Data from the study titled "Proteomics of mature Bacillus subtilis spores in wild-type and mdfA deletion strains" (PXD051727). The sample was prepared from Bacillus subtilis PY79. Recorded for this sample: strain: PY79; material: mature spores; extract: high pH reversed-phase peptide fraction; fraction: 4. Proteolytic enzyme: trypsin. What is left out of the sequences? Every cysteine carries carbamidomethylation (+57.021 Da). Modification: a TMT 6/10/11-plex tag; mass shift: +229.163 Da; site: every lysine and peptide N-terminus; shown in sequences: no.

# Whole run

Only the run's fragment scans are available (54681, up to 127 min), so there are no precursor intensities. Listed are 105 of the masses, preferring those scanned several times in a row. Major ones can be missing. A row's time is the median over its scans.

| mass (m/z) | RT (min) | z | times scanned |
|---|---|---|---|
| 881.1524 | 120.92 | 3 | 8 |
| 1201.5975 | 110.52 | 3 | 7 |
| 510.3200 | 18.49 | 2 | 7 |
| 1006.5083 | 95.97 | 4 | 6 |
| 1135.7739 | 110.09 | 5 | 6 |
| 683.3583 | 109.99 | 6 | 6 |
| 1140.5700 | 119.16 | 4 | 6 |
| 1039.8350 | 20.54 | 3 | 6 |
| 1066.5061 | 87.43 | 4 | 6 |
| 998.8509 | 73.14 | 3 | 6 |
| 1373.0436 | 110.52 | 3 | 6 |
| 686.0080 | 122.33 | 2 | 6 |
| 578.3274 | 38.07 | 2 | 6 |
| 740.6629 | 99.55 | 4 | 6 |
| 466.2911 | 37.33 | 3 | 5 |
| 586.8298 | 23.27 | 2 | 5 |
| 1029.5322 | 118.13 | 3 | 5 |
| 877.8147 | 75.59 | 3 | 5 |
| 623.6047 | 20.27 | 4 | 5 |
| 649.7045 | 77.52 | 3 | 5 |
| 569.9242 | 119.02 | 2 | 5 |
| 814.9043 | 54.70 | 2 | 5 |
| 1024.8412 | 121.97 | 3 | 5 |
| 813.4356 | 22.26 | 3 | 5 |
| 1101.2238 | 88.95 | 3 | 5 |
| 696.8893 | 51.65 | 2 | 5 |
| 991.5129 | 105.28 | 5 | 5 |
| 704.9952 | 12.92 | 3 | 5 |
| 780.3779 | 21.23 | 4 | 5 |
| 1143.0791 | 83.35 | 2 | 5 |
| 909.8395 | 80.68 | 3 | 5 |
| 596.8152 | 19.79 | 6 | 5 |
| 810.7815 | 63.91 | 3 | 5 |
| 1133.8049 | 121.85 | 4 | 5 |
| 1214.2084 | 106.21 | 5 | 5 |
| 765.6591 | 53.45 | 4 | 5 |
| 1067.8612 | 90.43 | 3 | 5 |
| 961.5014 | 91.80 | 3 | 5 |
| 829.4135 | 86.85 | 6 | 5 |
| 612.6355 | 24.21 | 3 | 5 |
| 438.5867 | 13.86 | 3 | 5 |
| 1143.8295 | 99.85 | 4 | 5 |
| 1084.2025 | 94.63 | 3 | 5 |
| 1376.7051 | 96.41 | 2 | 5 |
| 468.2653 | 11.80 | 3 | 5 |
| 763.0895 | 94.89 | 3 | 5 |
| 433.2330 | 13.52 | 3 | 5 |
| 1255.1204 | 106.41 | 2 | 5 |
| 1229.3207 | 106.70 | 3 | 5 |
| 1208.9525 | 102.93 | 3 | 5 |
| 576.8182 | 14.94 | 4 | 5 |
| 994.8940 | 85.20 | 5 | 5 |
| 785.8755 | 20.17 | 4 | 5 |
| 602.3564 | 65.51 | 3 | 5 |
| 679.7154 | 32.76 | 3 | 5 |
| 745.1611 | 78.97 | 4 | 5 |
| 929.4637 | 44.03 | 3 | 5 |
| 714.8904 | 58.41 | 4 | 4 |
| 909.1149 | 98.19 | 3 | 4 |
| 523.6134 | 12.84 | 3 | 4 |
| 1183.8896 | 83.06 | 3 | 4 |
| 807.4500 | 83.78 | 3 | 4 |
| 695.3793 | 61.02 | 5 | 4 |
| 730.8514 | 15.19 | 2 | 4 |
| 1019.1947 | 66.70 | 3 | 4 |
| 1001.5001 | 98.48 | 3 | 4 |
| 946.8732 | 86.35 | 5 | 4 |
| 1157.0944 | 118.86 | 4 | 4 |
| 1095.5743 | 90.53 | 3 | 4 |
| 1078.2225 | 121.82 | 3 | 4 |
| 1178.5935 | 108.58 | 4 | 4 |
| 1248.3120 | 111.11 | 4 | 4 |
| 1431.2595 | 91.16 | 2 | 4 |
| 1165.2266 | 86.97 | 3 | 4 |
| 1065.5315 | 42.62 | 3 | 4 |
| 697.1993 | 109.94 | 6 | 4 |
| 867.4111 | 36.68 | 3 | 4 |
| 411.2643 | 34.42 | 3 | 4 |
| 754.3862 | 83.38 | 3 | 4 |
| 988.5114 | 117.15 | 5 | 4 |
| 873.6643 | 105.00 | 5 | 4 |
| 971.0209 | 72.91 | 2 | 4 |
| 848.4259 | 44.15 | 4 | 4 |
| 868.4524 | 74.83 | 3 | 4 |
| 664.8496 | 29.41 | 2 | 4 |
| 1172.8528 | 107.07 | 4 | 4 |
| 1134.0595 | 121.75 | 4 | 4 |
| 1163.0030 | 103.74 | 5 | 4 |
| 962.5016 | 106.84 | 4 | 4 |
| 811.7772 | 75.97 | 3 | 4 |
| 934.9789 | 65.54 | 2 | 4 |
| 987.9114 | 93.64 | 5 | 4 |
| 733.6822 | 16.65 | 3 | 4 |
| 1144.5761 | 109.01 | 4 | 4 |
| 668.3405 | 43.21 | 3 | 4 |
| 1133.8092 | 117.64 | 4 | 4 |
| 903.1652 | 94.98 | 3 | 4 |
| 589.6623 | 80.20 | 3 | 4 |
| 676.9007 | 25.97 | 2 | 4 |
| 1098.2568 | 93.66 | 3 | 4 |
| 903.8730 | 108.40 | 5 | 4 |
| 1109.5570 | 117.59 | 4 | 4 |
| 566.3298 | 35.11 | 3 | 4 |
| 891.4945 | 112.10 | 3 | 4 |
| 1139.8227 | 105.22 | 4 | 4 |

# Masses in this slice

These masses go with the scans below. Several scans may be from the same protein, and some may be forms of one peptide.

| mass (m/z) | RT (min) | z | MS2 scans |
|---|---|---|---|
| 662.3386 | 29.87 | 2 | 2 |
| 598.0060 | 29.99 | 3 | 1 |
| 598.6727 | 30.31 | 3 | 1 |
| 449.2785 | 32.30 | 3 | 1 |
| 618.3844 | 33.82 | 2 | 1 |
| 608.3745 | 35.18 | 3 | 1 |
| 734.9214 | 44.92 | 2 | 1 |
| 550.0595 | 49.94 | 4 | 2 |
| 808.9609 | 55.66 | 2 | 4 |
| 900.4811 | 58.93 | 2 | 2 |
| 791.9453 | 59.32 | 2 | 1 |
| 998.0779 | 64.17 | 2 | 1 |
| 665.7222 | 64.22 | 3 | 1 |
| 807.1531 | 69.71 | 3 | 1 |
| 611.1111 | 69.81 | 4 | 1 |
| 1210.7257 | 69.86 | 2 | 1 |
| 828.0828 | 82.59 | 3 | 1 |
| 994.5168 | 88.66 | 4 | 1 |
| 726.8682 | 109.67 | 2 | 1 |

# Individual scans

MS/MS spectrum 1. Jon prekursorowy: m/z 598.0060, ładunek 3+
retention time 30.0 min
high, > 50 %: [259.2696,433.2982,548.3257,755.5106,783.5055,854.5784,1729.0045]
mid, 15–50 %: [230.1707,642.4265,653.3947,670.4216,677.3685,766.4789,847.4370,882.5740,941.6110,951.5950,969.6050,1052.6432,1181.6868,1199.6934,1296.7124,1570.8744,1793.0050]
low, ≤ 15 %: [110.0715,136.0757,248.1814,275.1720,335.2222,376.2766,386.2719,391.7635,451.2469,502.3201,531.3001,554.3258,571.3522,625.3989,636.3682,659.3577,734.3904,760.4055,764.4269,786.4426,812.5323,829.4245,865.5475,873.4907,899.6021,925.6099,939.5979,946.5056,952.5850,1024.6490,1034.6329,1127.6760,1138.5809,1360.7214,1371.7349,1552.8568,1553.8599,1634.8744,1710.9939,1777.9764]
Candidate peptides: {"RQGVLVSM[+15.9949]ENGK": "90%"}
From: Large ribosomal subunit assembly factor BipA (bipA, O07631)
Assigned peaks:
- y1, 376.2766
- y2, 433.2982
- b1, 386.2719
- b3, 571.3522
- b4, 670.4216
- b5, 783.5055
- b6, 882.5740
- b7, 969.6050
- y4-NH3, 659.3577
- b3-NH3, 554.3258
- b4-NH3, 653.3947
- b5-NH3, 766.4789
- b6-NH3, 865.5475
- b7-H2O, 951.5950
- b7-NH3, 952.5850
- b8-CH4SO, 1052.6432
- b9-CH4SO, 1181.6868
- a4, 642.4265
- a5, 755.5106
- a6, 854.5784
- a7, 941.6110
- intact tag, 230.1707

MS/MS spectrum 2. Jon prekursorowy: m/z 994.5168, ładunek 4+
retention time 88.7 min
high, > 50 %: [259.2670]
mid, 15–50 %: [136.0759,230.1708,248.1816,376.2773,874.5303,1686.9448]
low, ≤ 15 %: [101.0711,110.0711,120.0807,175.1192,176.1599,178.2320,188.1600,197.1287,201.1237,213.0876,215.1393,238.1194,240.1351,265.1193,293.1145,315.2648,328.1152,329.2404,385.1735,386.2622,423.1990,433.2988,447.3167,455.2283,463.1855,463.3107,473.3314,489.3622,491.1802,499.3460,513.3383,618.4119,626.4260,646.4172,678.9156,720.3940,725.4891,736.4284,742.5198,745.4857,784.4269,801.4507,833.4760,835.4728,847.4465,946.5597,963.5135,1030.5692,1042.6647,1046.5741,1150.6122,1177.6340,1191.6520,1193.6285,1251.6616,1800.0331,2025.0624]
Candidate peptides: {"GVIFVEPGTEVYEGMIVGEHNRDN[+0.9840]DLVVNVSK": "35%", "GVIFVEPGTEVYEGMIVGEHN[+0.9840]RDNDLVVNVSK": "35%", "GVIFVEPGTEVYEGMIVGEHNRDNDLVVN[+0.9840]VSK": "20%"}
From: Large ribosomal subunit assembly factor BipA (bipA, O07631)
Assigned peaks (best match):
- y1, 376.2773
- y2, 463.3107
- y15++, 963.5135
- y16, 2025.0624
- b2, 386.2622
- b3, 499.3460
- b4, 646.4172
- b5, 745.4857
- b6, 874.5303
- int EPGT, 385.1735
- int VGEH, 423.1990
- immonium H, 110.0711
- immonium F, 120.0807
- immonium Y, 136.0759
- intact tag, 230.1708

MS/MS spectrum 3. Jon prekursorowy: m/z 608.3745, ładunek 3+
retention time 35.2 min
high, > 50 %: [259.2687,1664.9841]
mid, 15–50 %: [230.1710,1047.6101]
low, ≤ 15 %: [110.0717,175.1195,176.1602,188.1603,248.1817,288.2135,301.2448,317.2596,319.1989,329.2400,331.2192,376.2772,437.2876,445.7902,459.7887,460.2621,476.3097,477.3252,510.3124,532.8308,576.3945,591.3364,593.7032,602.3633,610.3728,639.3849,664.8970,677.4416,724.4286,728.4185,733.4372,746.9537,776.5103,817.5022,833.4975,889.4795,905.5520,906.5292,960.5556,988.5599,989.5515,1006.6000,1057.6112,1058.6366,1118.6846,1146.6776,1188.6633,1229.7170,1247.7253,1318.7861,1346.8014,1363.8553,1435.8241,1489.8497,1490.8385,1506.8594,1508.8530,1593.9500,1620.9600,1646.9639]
Candidate peptides: {"TEKTEVTVTK": "99%"}
From: Uncharacterized protein YxkC (yxkC, P94356)
Assigned peaks:
- y1, 376.2772
- y2, 477.3252
- y3, 576.3945
- y4, 677.4416
- y5, 776.5103
- y6, 905.5520
- y7, 1006.6000
- y8, 1363.8553
- y9++, 746.9537
- b1, 331.2192
- b2, 460.2621
- b4++, 459.7887
- b5, 1047.6101
- b6, 1146.6776
- b7, 1247.7253
- b8, 1346.8014
- b9++, 724.4286
- b7-H2O, 1229.7170
- b8-H2O++, 664.8970
- a6, 1118.6846
- intact tag, 230.1710

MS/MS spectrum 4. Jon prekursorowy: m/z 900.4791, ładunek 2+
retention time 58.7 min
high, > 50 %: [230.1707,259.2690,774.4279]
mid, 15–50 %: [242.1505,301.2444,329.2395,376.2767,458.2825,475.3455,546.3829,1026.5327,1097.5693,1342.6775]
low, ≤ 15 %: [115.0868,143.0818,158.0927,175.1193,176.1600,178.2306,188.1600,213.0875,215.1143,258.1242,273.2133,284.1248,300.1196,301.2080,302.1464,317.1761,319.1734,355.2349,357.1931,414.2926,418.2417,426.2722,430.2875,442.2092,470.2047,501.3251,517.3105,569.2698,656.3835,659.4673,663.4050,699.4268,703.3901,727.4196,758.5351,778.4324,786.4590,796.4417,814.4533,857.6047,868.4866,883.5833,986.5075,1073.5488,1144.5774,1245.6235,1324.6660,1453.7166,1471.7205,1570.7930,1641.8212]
Candidate peptides: {"VEPTASPDAWVVSGR": "99%"}
From: Large ribosomal subunit assembly factor BipA (bipA, O07631)
Assigned peaks:
- y1, 175.1193
- y3, 319.1734
- y4, 418.2417
- y5, 517.3105
- y6, 703.3901
- y7, 774.4279
- y9, 986.5075
- y10, 1073.5488
- y11, 1144.5774
- y12, 1245.6235
- y13, 1342.6775
- y14, 1471.7205
- b1, 329.2395
- b2, 458.2825
- b4, 656.3835
- b5, 727.4196
- b6, 814.4533
- b8, 1026.5327
- b9, 1097.5693
- y1-NH3, 158.0927
- y2-NH3, 215.1143
- y3-NH3, 302.1464
- y13-H2O, 1324.6660
- y14-H2O, 1453.7166
- b6-H2O, 796.4417
- a1, 301.2444
- a2, 430.2875
- a5, 699.4268
- a6, 786.4590
- int PD, 213.0875
- int AW, 258.1242
- int PDA, 284.1248
- int SPD, 300.1196
- int AWV, 357.1931
- int PDAW, 470.2047
- int PDAWV, 569.2698
- intact tag, 230.1707

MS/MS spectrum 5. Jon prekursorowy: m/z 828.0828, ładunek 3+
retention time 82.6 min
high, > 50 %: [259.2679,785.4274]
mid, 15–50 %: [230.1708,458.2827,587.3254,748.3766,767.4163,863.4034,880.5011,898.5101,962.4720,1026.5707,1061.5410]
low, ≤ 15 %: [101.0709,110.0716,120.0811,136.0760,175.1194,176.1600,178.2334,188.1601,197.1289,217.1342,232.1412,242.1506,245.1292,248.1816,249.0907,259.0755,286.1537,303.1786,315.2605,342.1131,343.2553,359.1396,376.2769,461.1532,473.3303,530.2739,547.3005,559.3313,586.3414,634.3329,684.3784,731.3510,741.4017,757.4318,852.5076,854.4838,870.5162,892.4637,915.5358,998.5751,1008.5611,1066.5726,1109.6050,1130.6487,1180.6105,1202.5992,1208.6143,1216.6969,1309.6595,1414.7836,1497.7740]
Candidate peptides: {"IDEPTLQM[+15.9949]TFVVN[+0.9840]NSPFAGR": "99%"}
From: Large ribosomal subunit assembly factor BipA (bipA, O07631)
Assigned peaks:
- y1, 175.1194
- y2, 232.1412
- y3, 303.1786
- y5, 547.3005
- y6, 634.3329
- y7, 748.3766
- y8, 863.4034
- y9, 962.4720
- y10, 1061.5410
- y11, 1208.6143
- y12, 1309.6595
- b1, 343.2553
- b2, 458.2827
- b3, 587.3254
- b4, 684.3784
- b5, 785.4274
- b6, 898.5101
- b7, 1026.5707
- y3-NH3, 286.1537
- y5-NH3, 530.2739
- y7-NH3, 731.3510
- b5-H2O, 767.4163
- b6-H2O, 880.5011
- b7-H2O, 1008.5611
- b8-CH4SO, 1109.6050
- a1, 315.2605
- a3, 559.3313
- a5, 757.4318
- a6, 870.5162
- a7, 998.5751
- int PF-CO, 217.1342
- int LQ, 242.1506
- int PF, 245.1292
- int M[+15.9949]T, 249.0907
- immonium Q, 101.0709
- immonium F, 120.0811
- intact tag, 230.1708

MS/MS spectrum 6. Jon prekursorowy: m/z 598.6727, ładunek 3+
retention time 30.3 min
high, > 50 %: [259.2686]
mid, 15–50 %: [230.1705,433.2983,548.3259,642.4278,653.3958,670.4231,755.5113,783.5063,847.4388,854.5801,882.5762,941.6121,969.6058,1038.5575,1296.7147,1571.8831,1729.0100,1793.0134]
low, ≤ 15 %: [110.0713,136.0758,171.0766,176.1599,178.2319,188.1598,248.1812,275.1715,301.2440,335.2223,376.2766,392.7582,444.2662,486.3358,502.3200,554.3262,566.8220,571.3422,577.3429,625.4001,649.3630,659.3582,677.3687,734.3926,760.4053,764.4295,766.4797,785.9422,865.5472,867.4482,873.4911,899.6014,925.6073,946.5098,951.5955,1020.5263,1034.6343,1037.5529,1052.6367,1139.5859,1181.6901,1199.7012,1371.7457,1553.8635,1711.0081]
Candidate peptides: {"RQGVLVSM[+15.9949]EN[+0.9840]GK isolated at M+1": "90%"}
From: Large ribosomal subunit assembly factor BipA (bipA, O07631)
Assigned peaks:
- y1, 376.2766
- y2, 433.2983
- y3, 548.3259
- y4, 677.3687
- b4, 670.4231
- b5, 783.5063
- b6, 882.5762
- b7, 969.6058
- y4-H2O, 659.3582
- y5-CH4SO, 760.4053
- y6-CH4SO, 847.4388
- y7-CH4SO, 946.5098
- b3-NH3, 554.3262
- b4-NH3, 653.3958
- b5-NH3, 766.4797
- b6-NH3, 865.5472
- b7-H2O, 951.5955
- b9-CH4SO, 1181.6901
- b10-CH4SO, 1296.7147
- a2, 486.3358
- a4, 642.4278
- a5, 755.5113
- a6, 854.5801
- a7, 941.6121
- prec, 1793.0134
- intact tag, 230.1705

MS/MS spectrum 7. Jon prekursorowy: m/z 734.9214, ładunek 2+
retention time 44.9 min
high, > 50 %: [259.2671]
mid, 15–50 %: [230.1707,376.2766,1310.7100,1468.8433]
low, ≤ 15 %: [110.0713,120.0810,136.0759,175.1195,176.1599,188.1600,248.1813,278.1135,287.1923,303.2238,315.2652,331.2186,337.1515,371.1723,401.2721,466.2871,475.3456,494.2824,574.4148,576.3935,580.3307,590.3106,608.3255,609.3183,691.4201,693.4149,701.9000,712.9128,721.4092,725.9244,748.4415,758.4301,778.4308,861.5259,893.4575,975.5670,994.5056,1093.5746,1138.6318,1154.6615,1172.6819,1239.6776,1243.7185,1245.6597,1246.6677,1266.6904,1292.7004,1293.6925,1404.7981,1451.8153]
Candidate peptides: {"TYNIGDTVK": "99%"}
From: Uncharacterized protein YxkC (yxkC, P94356)
Assigned peaks:
- y1, 376.2766
- y2, 475.3456
- y3, 576.3935
- y4, 691.4201
- y5, 748.4415
- y6, 861.5259
- y7, 975.5670
- y8, 1138.6318
- b1, 331.2186
- b2, 494.2824
- b3, 608.3255
- b4, 721.4092
- b5, 778.4308
- b6, 893.4575
- b7, 994.5056
- b8, 1093.5746
- b3-H2O, 590.3106
- a1, 303.2238
- a2, 466.2871
- a3, 580.3307
- a4, 693.4149
- prec-H2O++, 725.9244
- prec, 1468.8433
- immonium Y, 136.0759
- intact tag, 230.1707

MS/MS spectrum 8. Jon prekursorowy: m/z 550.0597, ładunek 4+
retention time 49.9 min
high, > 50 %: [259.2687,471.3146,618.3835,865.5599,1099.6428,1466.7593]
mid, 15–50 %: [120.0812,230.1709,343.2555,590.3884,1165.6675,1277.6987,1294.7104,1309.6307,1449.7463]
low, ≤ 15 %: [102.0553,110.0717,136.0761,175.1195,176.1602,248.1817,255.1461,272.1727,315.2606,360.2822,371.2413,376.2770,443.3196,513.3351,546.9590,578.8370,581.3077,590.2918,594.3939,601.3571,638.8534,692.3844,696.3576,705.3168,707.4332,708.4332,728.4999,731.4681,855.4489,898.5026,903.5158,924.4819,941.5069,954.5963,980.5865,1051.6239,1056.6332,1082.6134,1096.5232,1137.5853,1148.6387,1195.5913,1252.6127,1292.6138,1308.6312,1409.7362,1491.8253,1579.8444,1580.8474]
Candidate peptides: {"LQFIGDENADHKVPR": "99%"}
From: Putative esterase YitV (yitV, P70948)
Assigned peaks:
- y1, 175.1195
- y2, 272.1727
- y3, 371.2413
- y4, 728.4999
- y5, 865.5599
- y6, 980.5865
- y7, 1051.6239
- y8, 1165.6675
- y9, 1294.7104
- y10, 1409.7362
- y11, 1466.7593
- y12, 1579.8444
- b1, 343.2555
- b2, 471.3146
- b3, 618.3835
- b4, 731.4681
- b6, 903.5158
- y2-NH3, 255.1461
- y8-NH3, 1148.6387
- y9-H2O++, 638.8534
- y13-NH3++, 855.4489
- b3-NH3, 601.3571
- a1, 315.2606
- a2, 443.3196
- a3, 590.3884
- int HKV, 594.3939
- immonium E, 102.0553
- immonium H, 110.0717
- immonium F, 120.0812
- intact tag, 230.1709
- y12 M+1, 1580.8474

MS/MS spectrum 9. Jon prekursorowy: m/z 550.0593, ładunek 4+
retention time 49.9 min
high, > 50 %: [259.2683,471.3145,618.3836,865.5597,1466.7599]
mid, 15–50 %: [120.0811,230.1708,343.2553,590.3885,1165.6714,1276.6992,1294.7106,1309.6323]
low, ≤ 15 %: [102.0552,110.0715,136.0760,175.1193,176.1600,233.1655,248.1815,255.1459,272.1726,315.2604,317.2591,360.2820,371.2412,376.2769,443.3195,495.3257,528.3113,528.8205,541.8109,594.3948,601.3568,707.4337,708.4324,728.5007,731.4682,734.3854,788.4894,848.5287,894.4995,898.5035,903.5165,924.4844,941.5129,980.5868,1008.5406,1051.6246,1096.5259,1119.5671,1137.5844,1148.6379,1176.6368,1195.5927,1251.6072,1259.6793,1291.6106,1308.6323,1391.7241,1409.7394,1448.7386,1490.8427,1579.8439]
Same precursor as scan 8 and at about the same time. Recurring here: scan 8's y5, y6, y7, y8, y9, y10, y11 and y12.
Candidate peptides: {"LQFIGDENADHKVPR": "99%"}
From: Putative esterase YitV (yitV, P70948)
Assigned peaks:
- y1, 175.1193
- y2, 272.1726
- y3, 371.2412
- y4, 728.5007
- y5, 865.5597
- y6, 980.5868
- y7, 1051.6246
- y8, 1165.6714
- y9, 1294.7106
- y10, 1409.7394
- y11, 1466.7599
- y12, 1579.8439
- b1, 343.2553
- b2, 471.3145
- b3, 618.3836
- b4, 731.4682
- b5, 788.4894
- b6, 903.5165
- y2-NH3, 255.1459
- y5-NH3, 848.5287
- y8-NH3, 1148.6379
- y9-H2O, 1276.6992
- y10-H2O, 1391.7241
- y11-H2O, 1448.7386
- b3-NH3, 601.3568
- a1, 315.2604
- a2, 443.3195
- a3, 590.3885
- int HK, 495.3257
- int HKV, 594.3948
- immonium E, 102.0552
- immonium H, 110.0715
- immonium F, 120.0811
- intact tag, 230.1708

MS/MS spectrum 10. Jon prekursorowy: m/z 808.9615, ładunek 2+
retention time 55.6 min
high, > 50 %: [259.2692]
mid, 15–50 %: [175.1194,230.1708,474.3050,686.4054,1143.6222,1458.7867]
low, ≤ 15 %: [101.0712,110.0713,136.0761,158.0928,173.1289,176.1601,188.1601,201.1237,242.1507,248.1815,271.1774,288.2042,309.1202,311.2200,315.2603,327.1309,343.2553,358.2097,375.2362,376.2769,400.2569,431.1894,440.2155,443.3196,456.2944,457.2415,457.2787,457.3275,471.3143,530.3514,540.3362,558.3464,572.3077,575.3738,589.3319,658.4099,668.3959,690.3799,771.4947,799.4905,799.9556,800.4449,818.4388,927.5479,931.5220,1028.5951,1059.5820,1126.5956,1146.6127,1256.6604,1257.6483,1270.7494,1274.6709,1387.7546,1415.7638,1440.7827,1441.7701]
Candidate peptides: {"LQSQLQTDVSLR": "99%"}
From: Large ribosomal subunit assembly factor BipA (bipA, O07631)
Assigned peaks:
- y1, 175.1194
- y2, 288.2042
- y3, 375.2362
- y4, 474.3050
- y5, 589.3319
- y6, 690.3799
- y7, 818.4388
- y8, 931.5220
- y9, 1059.5820
- y10, 1146.6127
- y11, 1274.6709
- b1, 343.2553
- b2, 471.3143
- b3, 558.3464
- b4, 686.4054
- b5, 799.4905
- b6, 927.5479
- b7, 1028.5951
- b8, 1143.6222
- y1-NH3, 158.0928
- y2-NH3, 271.1774
- y3-NH3, 358.2097
- y4-H2O, 456.2944
- y4-NH3, 457.2787
- y5-NH3, 572.3077
- y11-H2O, 1256.6604
- y11-NH3, 1257.6483
- b3-H2O, 540.3362
- b4-H2O, 668.3959
- b8-NH3, 1126.5956
- a1, 315.2603
- a2, 443.3196
- a3, 530.3514
- a4, 658.4099
- a5, 771.4947
- prec-H2O++, 799.9556
- prec-NH3++, 800.4449
- int SL-CO, 173.1289
- int SL, 201.1237
- int QL, 242.1507
- int QSQL, 457.2415
- immonium Q, 101.0712
- intact tag, 230.1708

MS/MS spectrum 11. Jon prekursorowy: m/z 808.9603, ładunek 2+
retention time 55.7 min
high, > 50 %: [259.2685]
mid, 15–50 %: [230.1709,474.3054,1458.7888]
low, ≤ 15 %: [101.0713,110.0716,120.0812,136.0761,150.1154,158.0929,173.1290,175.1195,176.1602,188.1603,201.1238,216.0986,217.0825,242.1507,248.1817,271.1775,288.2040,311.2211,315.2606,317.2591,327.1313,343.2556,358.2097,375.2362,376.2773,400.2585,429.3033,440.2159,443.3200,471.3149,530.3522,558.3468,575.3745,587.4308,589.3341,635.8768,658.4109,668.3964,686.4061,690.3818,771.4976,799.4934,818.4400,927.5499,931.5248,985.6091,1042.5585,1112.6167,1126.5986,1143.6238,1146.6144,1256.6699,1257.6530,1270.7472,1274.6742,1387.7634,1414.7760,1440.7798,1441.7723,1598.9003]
The same precursor as scan 10 and at about the same time. Shared peaks include scan 10's y3, y4, y5, y6, y7, y8, y10 and y11.
Candidate peptides: {"LQSQLQTDVSLR": "99%"}
From: Large ribosomal subunit assembly factor BipA (bipA, O07631)
Assigned peaks:
- y1, 175.1195
- y2, 288.2040
- y3, 375.2362
- y4, 474.3054
- y5, 589.3341
- y6, 690.3818
- y7, 818.4400
- y8, 931.5248
- y10, 1146.6144
- y11, 1274.6742
- b1, 343.2556
- b2, 471.3149
- b3, 558.3468
- b4, 686.4061
- b5, 799.4934
- b6, 927.5499
- b8, 1143.6238
- y1-NH3, 158.0929
- y2-NH3, 271.1775
- y3-NH3, 358.2097
- y9-NH3, 1042.5585
- y11-H2O, 1256.6699
- y11-NH3, 1257.6530
- b4-H2O, 668.3964
- b8-NH3, 1126.5986
- a1, 315.2606
- a2, 443.3200
- a3, 530.3522
- a4, 658.4109
- a5, 771.4976
- immonium Q, 101.0713
- intact tag, 230.1709

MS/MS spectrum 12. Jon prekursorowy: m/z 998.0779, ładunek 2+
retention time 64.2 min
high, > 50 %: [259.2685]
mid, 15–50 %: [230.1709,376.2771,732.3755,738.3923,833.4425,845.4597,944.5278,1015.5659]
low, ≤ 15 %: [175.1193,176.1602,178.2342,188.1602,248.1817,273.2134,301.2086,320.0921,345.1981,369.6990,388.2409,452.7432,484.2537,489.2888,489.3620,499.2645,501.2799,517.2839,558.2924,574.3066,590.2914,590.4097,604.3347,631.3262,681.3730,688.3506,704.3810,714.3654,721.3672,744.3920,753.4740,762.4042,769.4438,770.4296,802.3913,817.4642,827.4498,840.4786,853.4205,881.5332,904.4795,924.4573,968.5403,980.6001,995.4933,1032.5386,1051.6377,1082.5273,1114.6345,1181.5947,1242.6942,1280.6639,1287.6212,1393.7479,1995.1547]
Candidate peptides: {"ASEGGTIVAVQYTIK": "99%"}
From: Uncharacterized protein YxkC (yxkC, P94356)
Assigned peaks:
- y1, 376.2771
- y2, 489.3620
- y3, 590.4097
- y4, 753.4740
- y5, 881.5332
- y6, 980.6001
- y7, 1051.6377
- b1, 301.2086
- b2, 388.2409
- b3, 517.2839
- b4, 574.3066
- b5, 631.3262
- b6, 732.3755
- b7, 845.4597
- b8, 944.5278
- b9, 1015.5659
- b10, 1114.6345
- b11, 1242.6942
- b6-H2O, 714.3654
- b7-H2O, 827.4498
- a1, 273.2134
- a3, 489.2888
- a6, 704.3810
- a7, 817.4642
- prec, 1995.1547
- intact tag, 230.1709

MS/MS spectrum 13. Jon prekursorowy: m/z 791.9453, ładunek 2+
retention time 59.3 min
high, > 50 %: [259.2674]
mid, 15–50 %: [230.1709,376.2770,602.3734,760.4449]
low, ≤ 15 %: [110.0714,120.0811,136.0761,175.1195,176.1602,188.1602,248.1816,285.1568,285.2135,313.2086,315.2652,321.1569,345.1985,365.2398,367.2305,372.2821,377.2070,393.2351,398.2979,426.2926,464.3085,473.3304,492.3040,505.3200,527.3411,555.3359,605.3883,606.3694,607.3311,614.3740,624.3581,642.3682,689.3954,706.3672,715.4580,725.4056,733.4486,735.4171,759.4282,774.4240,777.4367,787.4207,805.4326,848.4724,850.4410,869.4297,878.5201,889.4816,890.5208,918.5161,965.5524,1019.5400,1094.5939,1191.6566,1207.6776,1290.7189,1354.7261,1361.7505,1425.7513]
Candidate peptides: {"YVIQN[+0.9840]GNIIYR": "85%"}
From: Uncharacterized protein YcnL (ycnL, P94434)
Assigned peaks:
- y1, 175.1195
- y6, 735.4171
- y7, 850.4410
- b1, 393.2351
- b2, 492.3040
- b3, 605.3883
- b4, 733.4486
- b5, 848.4724
- b7, 1019.5400
- y2-NH3, 321.1569
- a1, 365.2398
- a2, 464.3085
- immonium Y, 136.0761
- intact tag, 230.1709

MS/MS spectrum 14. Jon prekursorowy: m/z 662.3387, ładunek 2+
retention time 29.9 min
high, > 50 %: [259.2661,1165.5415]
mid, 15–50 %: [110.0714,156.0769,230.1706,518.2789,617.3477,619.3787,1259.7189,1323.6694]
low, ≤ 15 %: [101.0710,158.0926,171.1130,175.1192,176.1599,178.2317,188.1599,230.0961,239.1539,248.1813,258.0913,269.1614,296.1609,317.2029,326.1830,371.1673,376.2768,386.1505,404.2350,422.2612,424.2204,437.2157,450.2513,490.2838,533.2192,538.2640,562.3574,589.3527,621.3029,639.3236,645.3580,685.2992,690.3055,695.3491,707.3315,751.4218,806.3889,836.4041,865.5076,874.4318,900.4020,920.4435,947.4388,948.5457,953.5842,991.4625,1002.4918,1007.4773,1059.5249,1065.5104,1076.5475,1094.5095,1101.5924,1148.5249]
Candidate peptides: {"SSNVPCQFR": "99%"}
From: Uncharacterized protein YcnL (ycnL, P94434)
Assigned peaks:
- y1, 175.1192
- y3, 450.2513
- y5, 707.3315
- y7, 920.4435
- y8, 1007.4773
- b1, 317.2029
- b2, 404.2350
- b3, 518.2789
- b4, 617.3477
- b6, 874.4318
- b7, 1002.4918
- y1-NH3, 158.0926
- y5-NH3, 690.3055
- a3, 490.2838
- a4, 589.3527
- prec, 1323.6694
- immonium Q, 101.0710
- intact tag, 230.1706

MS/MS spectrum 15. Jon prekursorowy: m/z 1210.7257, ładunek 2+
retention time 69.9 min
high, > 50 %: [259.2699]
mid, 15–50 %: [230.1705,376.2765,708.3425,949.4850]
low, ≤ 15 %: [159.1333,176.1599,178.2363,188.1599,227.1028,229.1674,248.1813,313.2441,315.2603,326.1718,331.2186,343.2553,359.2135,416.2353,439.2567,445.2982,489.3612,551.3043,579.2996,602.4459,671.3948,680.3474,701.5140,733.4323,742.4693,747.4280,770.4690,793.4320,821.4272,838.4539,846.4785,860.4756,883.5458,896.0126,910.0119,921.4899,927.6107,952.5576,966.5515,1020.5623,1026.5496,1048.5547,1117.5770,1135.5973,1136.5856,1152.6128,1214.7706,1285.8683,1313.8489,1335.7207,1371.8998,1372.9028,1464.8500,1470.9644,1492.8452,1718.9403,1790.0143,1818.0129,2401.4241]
Candidate peptides: {"EGYELQVSKPEVIIK isolated at M+1": "99%"}
From: Large ribosomal subunit assembly factor BipA (bipA, O07631)
Assigned peaks:
- y1, 376.2765
- y2, 489.3612
- y3, 602.4459
- y4, 701.5140
- y6, 927.6107
- y8, 1371.8998
- y9, 1470.9644
- b1, 359.2135
- b2, 416.2353
- b3, 579.2996
- b4, 708.3425
- b5, 821.4272
- b6, 949.4850
- b7, 1048.5547
- b9, 1492.8452
- b11, 1718.9403
- b12, 1818.0129
- b8-H2O, 1117.5770
- a1, 331.2186
- a3, 551.3043
- a4, 680.3474
- a5, 793.4320
- a6, 921.4899
- a7, 1020.5623
- a9, 1464.8500
- a12, 1790.0143
- int PEV, 326.1718
- int PEVI, 439.2567
- int SKPE, 671.3948
- intact tag, 230.1705
- y8 M+1, 1372.9028

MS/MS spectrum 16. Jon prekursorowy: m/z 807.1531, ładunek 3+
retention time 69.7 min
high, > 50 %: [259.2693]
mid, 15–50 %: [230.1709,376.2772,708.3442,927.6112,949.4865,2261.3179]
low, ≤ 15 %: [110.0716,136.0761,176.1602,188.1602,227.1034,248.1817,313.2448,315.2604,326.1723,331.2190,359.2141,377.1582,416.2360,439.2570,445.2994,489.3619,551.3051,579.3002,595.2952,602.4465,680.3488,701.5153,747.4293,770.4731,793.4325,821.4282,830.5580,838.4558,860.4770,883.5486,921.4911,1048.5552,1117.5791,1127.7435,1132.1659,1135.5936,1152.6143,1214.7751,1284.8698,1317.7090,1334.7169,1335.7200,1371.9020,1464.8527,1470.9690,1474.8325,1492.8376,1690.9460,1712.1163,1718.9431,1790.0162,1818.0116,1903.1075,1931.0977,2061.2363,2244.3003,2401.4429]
Candidate peptides: {"EGYELQVSKPEVIIK": "99%"}
From: Large ribosomal subunit assembly factor BipA (bipA, O07631)
Assigned peaks:
- y1, 376.2772
- y2, 489.3619
- y3, 602.4465
- y4, 701.5153
- y5, 830.5580
- y6, 927.6112
- y7, 1284.8698
- y8, 1371.9020
- y9, 1470.9690
- y11, 1712.1163
- y14, 2061.2363
- b1, 359.2141
- b2, 416.2360
- b3, 579.3002
- b4, 708.3442
- b5, 821.4282
- b6, 949.4865
- b7, 1048.5552
- b8, 1135.5936
- b9, 1492.8376
- b11, 1718.9431
- b12, 1818.0116
- b13, 1931.0977
- b8-H2O, 1117.5791
- b9-H2O, 1474.8325
- a1, 331.2190
- a3, 551.3051
- a4, 680.3488
- a5, 793.4325
- a6, 921.4911
- a9, 1464.8527
- a11, 1690.9460
- a12, 1790.0162
- a13, 1903.1075
- int PE, 227.1034
- int PEV, 326.1723
- int PEVI, 439.2570
- int SK, 445.2994
- immonium Y, 136.0761
- intact tag, 230.1709

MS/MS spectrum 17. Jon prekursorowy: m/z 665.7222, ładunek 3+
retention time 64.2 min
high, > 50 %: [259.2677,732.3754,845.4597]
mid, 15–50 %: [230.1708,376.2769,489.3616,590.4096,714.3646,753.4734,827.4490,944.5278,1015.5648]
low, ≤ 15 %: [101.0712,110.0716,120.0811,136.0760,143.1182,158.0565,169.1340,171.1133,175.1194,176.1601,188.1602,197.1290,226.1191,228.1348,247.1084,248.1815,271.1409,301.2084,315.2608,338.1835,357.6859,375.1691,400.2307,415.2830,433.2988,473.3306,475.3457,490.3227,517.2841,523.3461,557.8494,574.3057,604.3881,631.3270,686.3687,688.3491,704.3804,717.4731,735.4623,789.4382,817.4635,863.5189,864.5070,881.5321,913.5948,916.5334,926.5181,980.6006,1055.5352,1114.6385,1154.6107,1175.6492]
The same neutral mass as scan 12, at another charge and at about the same time. Recurring here: that scan's b9, b10, y1, y2, y3, y4, y5 and y6.
Candidate peptides: {"ASEGGTIVAVQYTIK": "99%"}
From: Uncharacterized protein YxkC (yxkC, P94356)
Assigned peaks:
- y1, 376.2769
- y2, 489.3616
- y3, 590.4096
- y4, 753.4734
- y5, 881.5321
- y6, 980.6006
- b1, 301.2084
- b3, 517.2841
- b4, 574.3057
- b5, 631.3270
- b6, 732.3754
- b7, 845.4597
- b8, 944.5278
- b9, 1015.5648
- b10, 1114.6385
- y4-H2O, 735.4623
- y5-H2O, 863.5189
- y5-NH3, 864.5070
- b6-H2O, 714.3646
- b7-H2O, 827.4490
- b8-H2O, 926.5181
- a6, 704.3804
- a7, 817.4635
- a8, 916.5334
- int VA-CO, 143.1182
- int VA, 171.1133
- int VQ, 228.1348
- immonium Q, 101.0712
- immonium Y, 136.0760
- intact tag, 230.1708

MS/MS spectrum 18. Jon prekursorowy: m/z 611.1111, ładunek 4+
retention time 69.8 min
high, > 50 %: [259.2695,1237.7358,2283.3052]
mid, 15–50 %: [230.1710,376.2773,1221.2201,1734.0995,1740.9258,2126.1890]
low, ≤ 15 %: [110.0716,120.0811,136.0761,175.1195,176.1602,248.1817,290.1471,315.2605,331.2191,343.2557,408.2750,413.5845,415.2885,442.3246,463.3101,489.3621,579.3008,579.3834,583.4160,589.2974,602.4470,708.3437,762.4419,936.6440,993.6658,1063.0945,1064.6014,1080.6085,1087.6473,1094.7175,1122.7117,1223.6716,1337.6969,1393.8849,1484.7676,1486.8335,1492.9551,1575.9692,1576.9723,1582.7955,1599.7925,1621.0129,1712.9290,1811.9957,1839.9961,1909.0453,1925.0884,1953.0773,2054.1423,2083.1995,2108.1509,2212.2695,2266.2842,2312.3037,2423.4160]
Relative to scan 16, the neutral mass is about 21.98 Da heavier. Recurring here: scan 16's b3, b4, y1, y2 and y3. Shifted by that mass: scan 16's b11 to 1740.9258, b12 to 1839.9961, b13 to 1953.0773, y8 to 1393.8849, y9 to 1492.9551.
Candidate peptides: {"EGYELQVSKPEVIIK + a sodium ion in place of a proton (+21.982 Da) (site open)": "90%"}
From: Large ribosomal subunit assembly factor BipA (bipA, O07631)
Assigned peaks:
- y1, 376.2773
- y2, 489.3621
- y3, 602.4470
- y8, 1393.8849
- y9, 1492.9551
- y10, 1621.0129
- y11, 1734.0995
- b3, 579.3008
- b4, 708.3437
- b11, 1740.9258
- b12, 1839.9961
- b13, 1953.0773
- a1, 331.2191
- a11, 1712.9290
- a12, 1811.9957
- a13, 1925.0884
- prec++, 1221.2201
- immonium Y, 136.0761
- intact tag, 230.1710

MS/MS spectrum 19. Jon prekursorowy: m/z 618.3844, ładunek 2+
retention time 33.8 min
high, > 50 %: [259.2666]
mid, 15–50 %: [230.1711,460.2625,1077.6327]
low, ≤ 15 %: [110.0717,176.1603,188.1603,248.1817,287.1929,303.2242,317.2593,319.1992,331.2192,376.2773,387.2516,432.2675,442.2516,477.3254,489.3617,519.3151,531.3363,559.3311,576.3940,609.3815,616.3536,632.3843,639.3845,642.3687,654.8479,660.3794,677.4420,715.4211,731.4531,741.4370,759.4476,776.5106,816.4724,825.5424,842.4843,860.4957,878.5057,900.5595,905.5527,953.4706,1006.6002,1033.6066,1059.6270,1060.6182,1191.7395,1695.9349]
Against scan 3, this peptide measures about 587.35 Da lighter. The peaks in common include scan 3's b1, b2, y1, y2, y3, y4, y5 and y6. Shifted by that mass: scan 3's b6 to 559.3311 (b3 here), b7 to 660.3794 (b4 here), b8 to 759.4476 (b5 here).
Candidate peptides: {"TEVTVTK": "99%"}
From: Uncharacterized protein YxkC (yxkC, P94356)
Assigned peaks:
- y1, 376.2773
- y2, 477.3254
- y3, 576.3940
- y4, 677.4420
- y5, 776.5106
- y6, 905.5527
- b1, 331.2192
- b2, 460.2625
- b3, 559.3311
- b4, 660.3794
- b5, 759.4476
- b6, 860.4957
- b2-H2O, 442.2516
- b4-H2O, 642.3687
- b5-H2O, 741.4370
- b6-H2O, 842.4843
- a1, 303.2242
- a2, 432.2675
- a3, 531.3363
- a4, 632.3843
- a5, 731.4531
- prec-H2O++, 609.3815
- intact tag, 230.1711

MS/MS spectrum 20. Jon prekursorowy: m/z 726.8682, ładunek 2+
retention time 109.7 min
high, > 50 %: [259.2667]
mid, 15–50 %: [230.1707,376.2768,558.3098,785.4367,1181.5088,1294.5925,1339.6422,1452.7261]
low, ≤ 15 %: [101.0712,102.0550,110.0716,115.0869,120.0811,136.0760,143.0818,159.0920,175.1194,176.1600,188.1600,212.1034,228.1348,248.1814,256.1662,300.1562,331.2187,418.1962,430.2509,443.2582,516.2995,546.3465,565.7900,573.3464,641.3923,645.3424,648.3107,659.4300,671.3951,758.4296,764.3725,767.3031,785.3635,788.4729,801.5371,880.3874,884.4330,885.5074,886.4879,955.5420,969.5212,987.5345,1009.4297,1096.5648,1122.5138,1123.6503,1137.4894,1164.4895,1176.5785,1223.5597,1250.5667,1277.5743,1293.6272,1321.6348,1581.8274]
Candidate peptides: none found

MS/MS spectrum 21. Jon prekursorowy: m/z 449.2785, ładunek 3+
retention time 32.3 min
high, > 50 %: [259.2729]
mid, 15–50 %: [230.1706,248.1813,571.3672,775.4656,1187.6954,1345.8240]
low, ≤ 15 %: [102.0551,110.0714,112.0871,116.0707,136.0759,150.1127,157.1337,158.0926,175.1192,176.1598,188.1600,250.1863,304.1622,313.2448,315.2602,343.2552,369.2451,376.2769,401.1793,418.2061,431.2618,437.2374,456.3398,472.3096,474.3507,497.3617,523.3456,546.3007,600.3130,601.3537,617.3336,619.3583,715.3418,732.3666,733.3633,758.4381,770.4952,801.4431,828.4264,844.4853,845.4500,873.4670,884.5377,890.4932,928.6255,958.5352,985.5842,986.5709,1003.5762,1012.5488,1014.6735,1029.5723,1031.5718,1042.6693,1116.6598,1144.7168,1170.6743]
Candidate peptides: {"ILN[+0.9840]KNER": "99%"}
From: Large ribosomal subunit assembly factor BipA (bipA, O07631)
Assigned peaks:
- y1, 175.1192
- y2, 304.1622
- y3, 418.2061
- y4, 775.4656
- y5, 890.4932
- y6, 1003.5762
- b1, 343.2552
- b2, 456.3398
- b3, 571.3672
- b4, 928.6255
- b5, 1042.6693
- y1-NH3, 158.0926
- y3-NH3, 401.1793
- y4-NH3, 758.4381
- y5-NH3, 873.4670
- y5-NH3++, 437.2374
- a1, 315.2602
- a5, 1014.6735
- prec, 1345.8240
- int KNE, 601.3537
- immonium E, 102.0551
- immonium R-NH3, 112.0871
- intact tag, 230.1706

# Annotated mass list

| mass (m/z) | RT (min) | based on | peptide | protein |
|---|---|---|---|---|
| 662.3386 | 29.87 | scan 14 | SSNVPCQFR | ycnL |
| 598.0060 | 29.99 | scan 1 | RQGVLVSM[+15.9949]ENGK | bipA |
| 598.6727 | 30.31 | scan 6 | RQGVLVSM[+15.9949]EN[+0.9840]GK isolated at M+1 | bipA |
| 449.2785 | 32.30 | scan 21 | ILN[+0.9840]KNER | bipA |
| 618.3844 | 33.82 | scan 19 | TEVTVTK | yxkC |
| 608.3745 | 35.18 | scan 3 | TEKTEVTVTK | yxkC |
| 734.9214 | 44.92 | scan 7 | TYNIGDTVK | yxkC |
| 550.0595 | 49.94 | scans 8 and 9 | LQFIGDENADHKVPR | yitV |
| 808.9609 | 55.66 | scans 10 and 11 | LQSQLQTDVSLR | bipA |
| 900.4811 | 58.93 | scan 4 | VEPTASPDAWVVSGR | bipA |
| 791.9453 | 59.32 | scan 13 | YVIQN[+0.9840]GNIIYR | ycnL |
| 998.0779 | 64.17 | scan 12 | ASEGGTIVAVQYTIK | yxkC |
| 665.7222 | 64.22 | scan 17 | ASEGGTIVAVQYTIK | yxkC |
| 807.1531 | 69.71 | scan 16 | EGYELQVSKPEVIIK | bipA |
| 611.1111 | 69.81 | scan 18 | EGYELQVSKPEVIIK with a sodium ion in place of a proton (+21.982 Da) (unlocalised) | bipA |
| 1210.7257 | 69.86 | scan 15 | EGYELQVSKPEVIIK isolated at M+1 | bipA |
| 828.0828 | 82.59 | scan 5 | IDEPTLQM[+15.9949]TFVVN[+0.9840]NSPFAGR | bipA |
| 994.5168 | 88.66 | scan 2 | GVIFVEPGTEVYEGMIVGEHNRDN[+0.9840]DLVVNVSK (uncertain) | bipA |
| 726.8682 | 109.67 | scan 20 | unassigned | - |

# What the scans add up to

- Scans 1, 2, 4, 5, 6, 10, 11, 15, 16, 18 and 21: 7 peptides of Large ribosomal subunit assembly factor BipA (bipA, O07631). These scans cover residues 304-323, 337-363, 378-392, 486-497, 510-541 and 593-599 of its 612 residues.
- Scans 3, 7, 12, 17 and 19: 4 peptides of Uncharacterized protein YxkC (yxkC, P94356). These scans cover residues 45-63 and 79-93 of its 180 residues.
- Scans 13 and 14: 2 peptides of Uncharacterized protein YcnL (ycnL, P94434). These scans cover residues 20-28 and 101-111 of its 117 residues.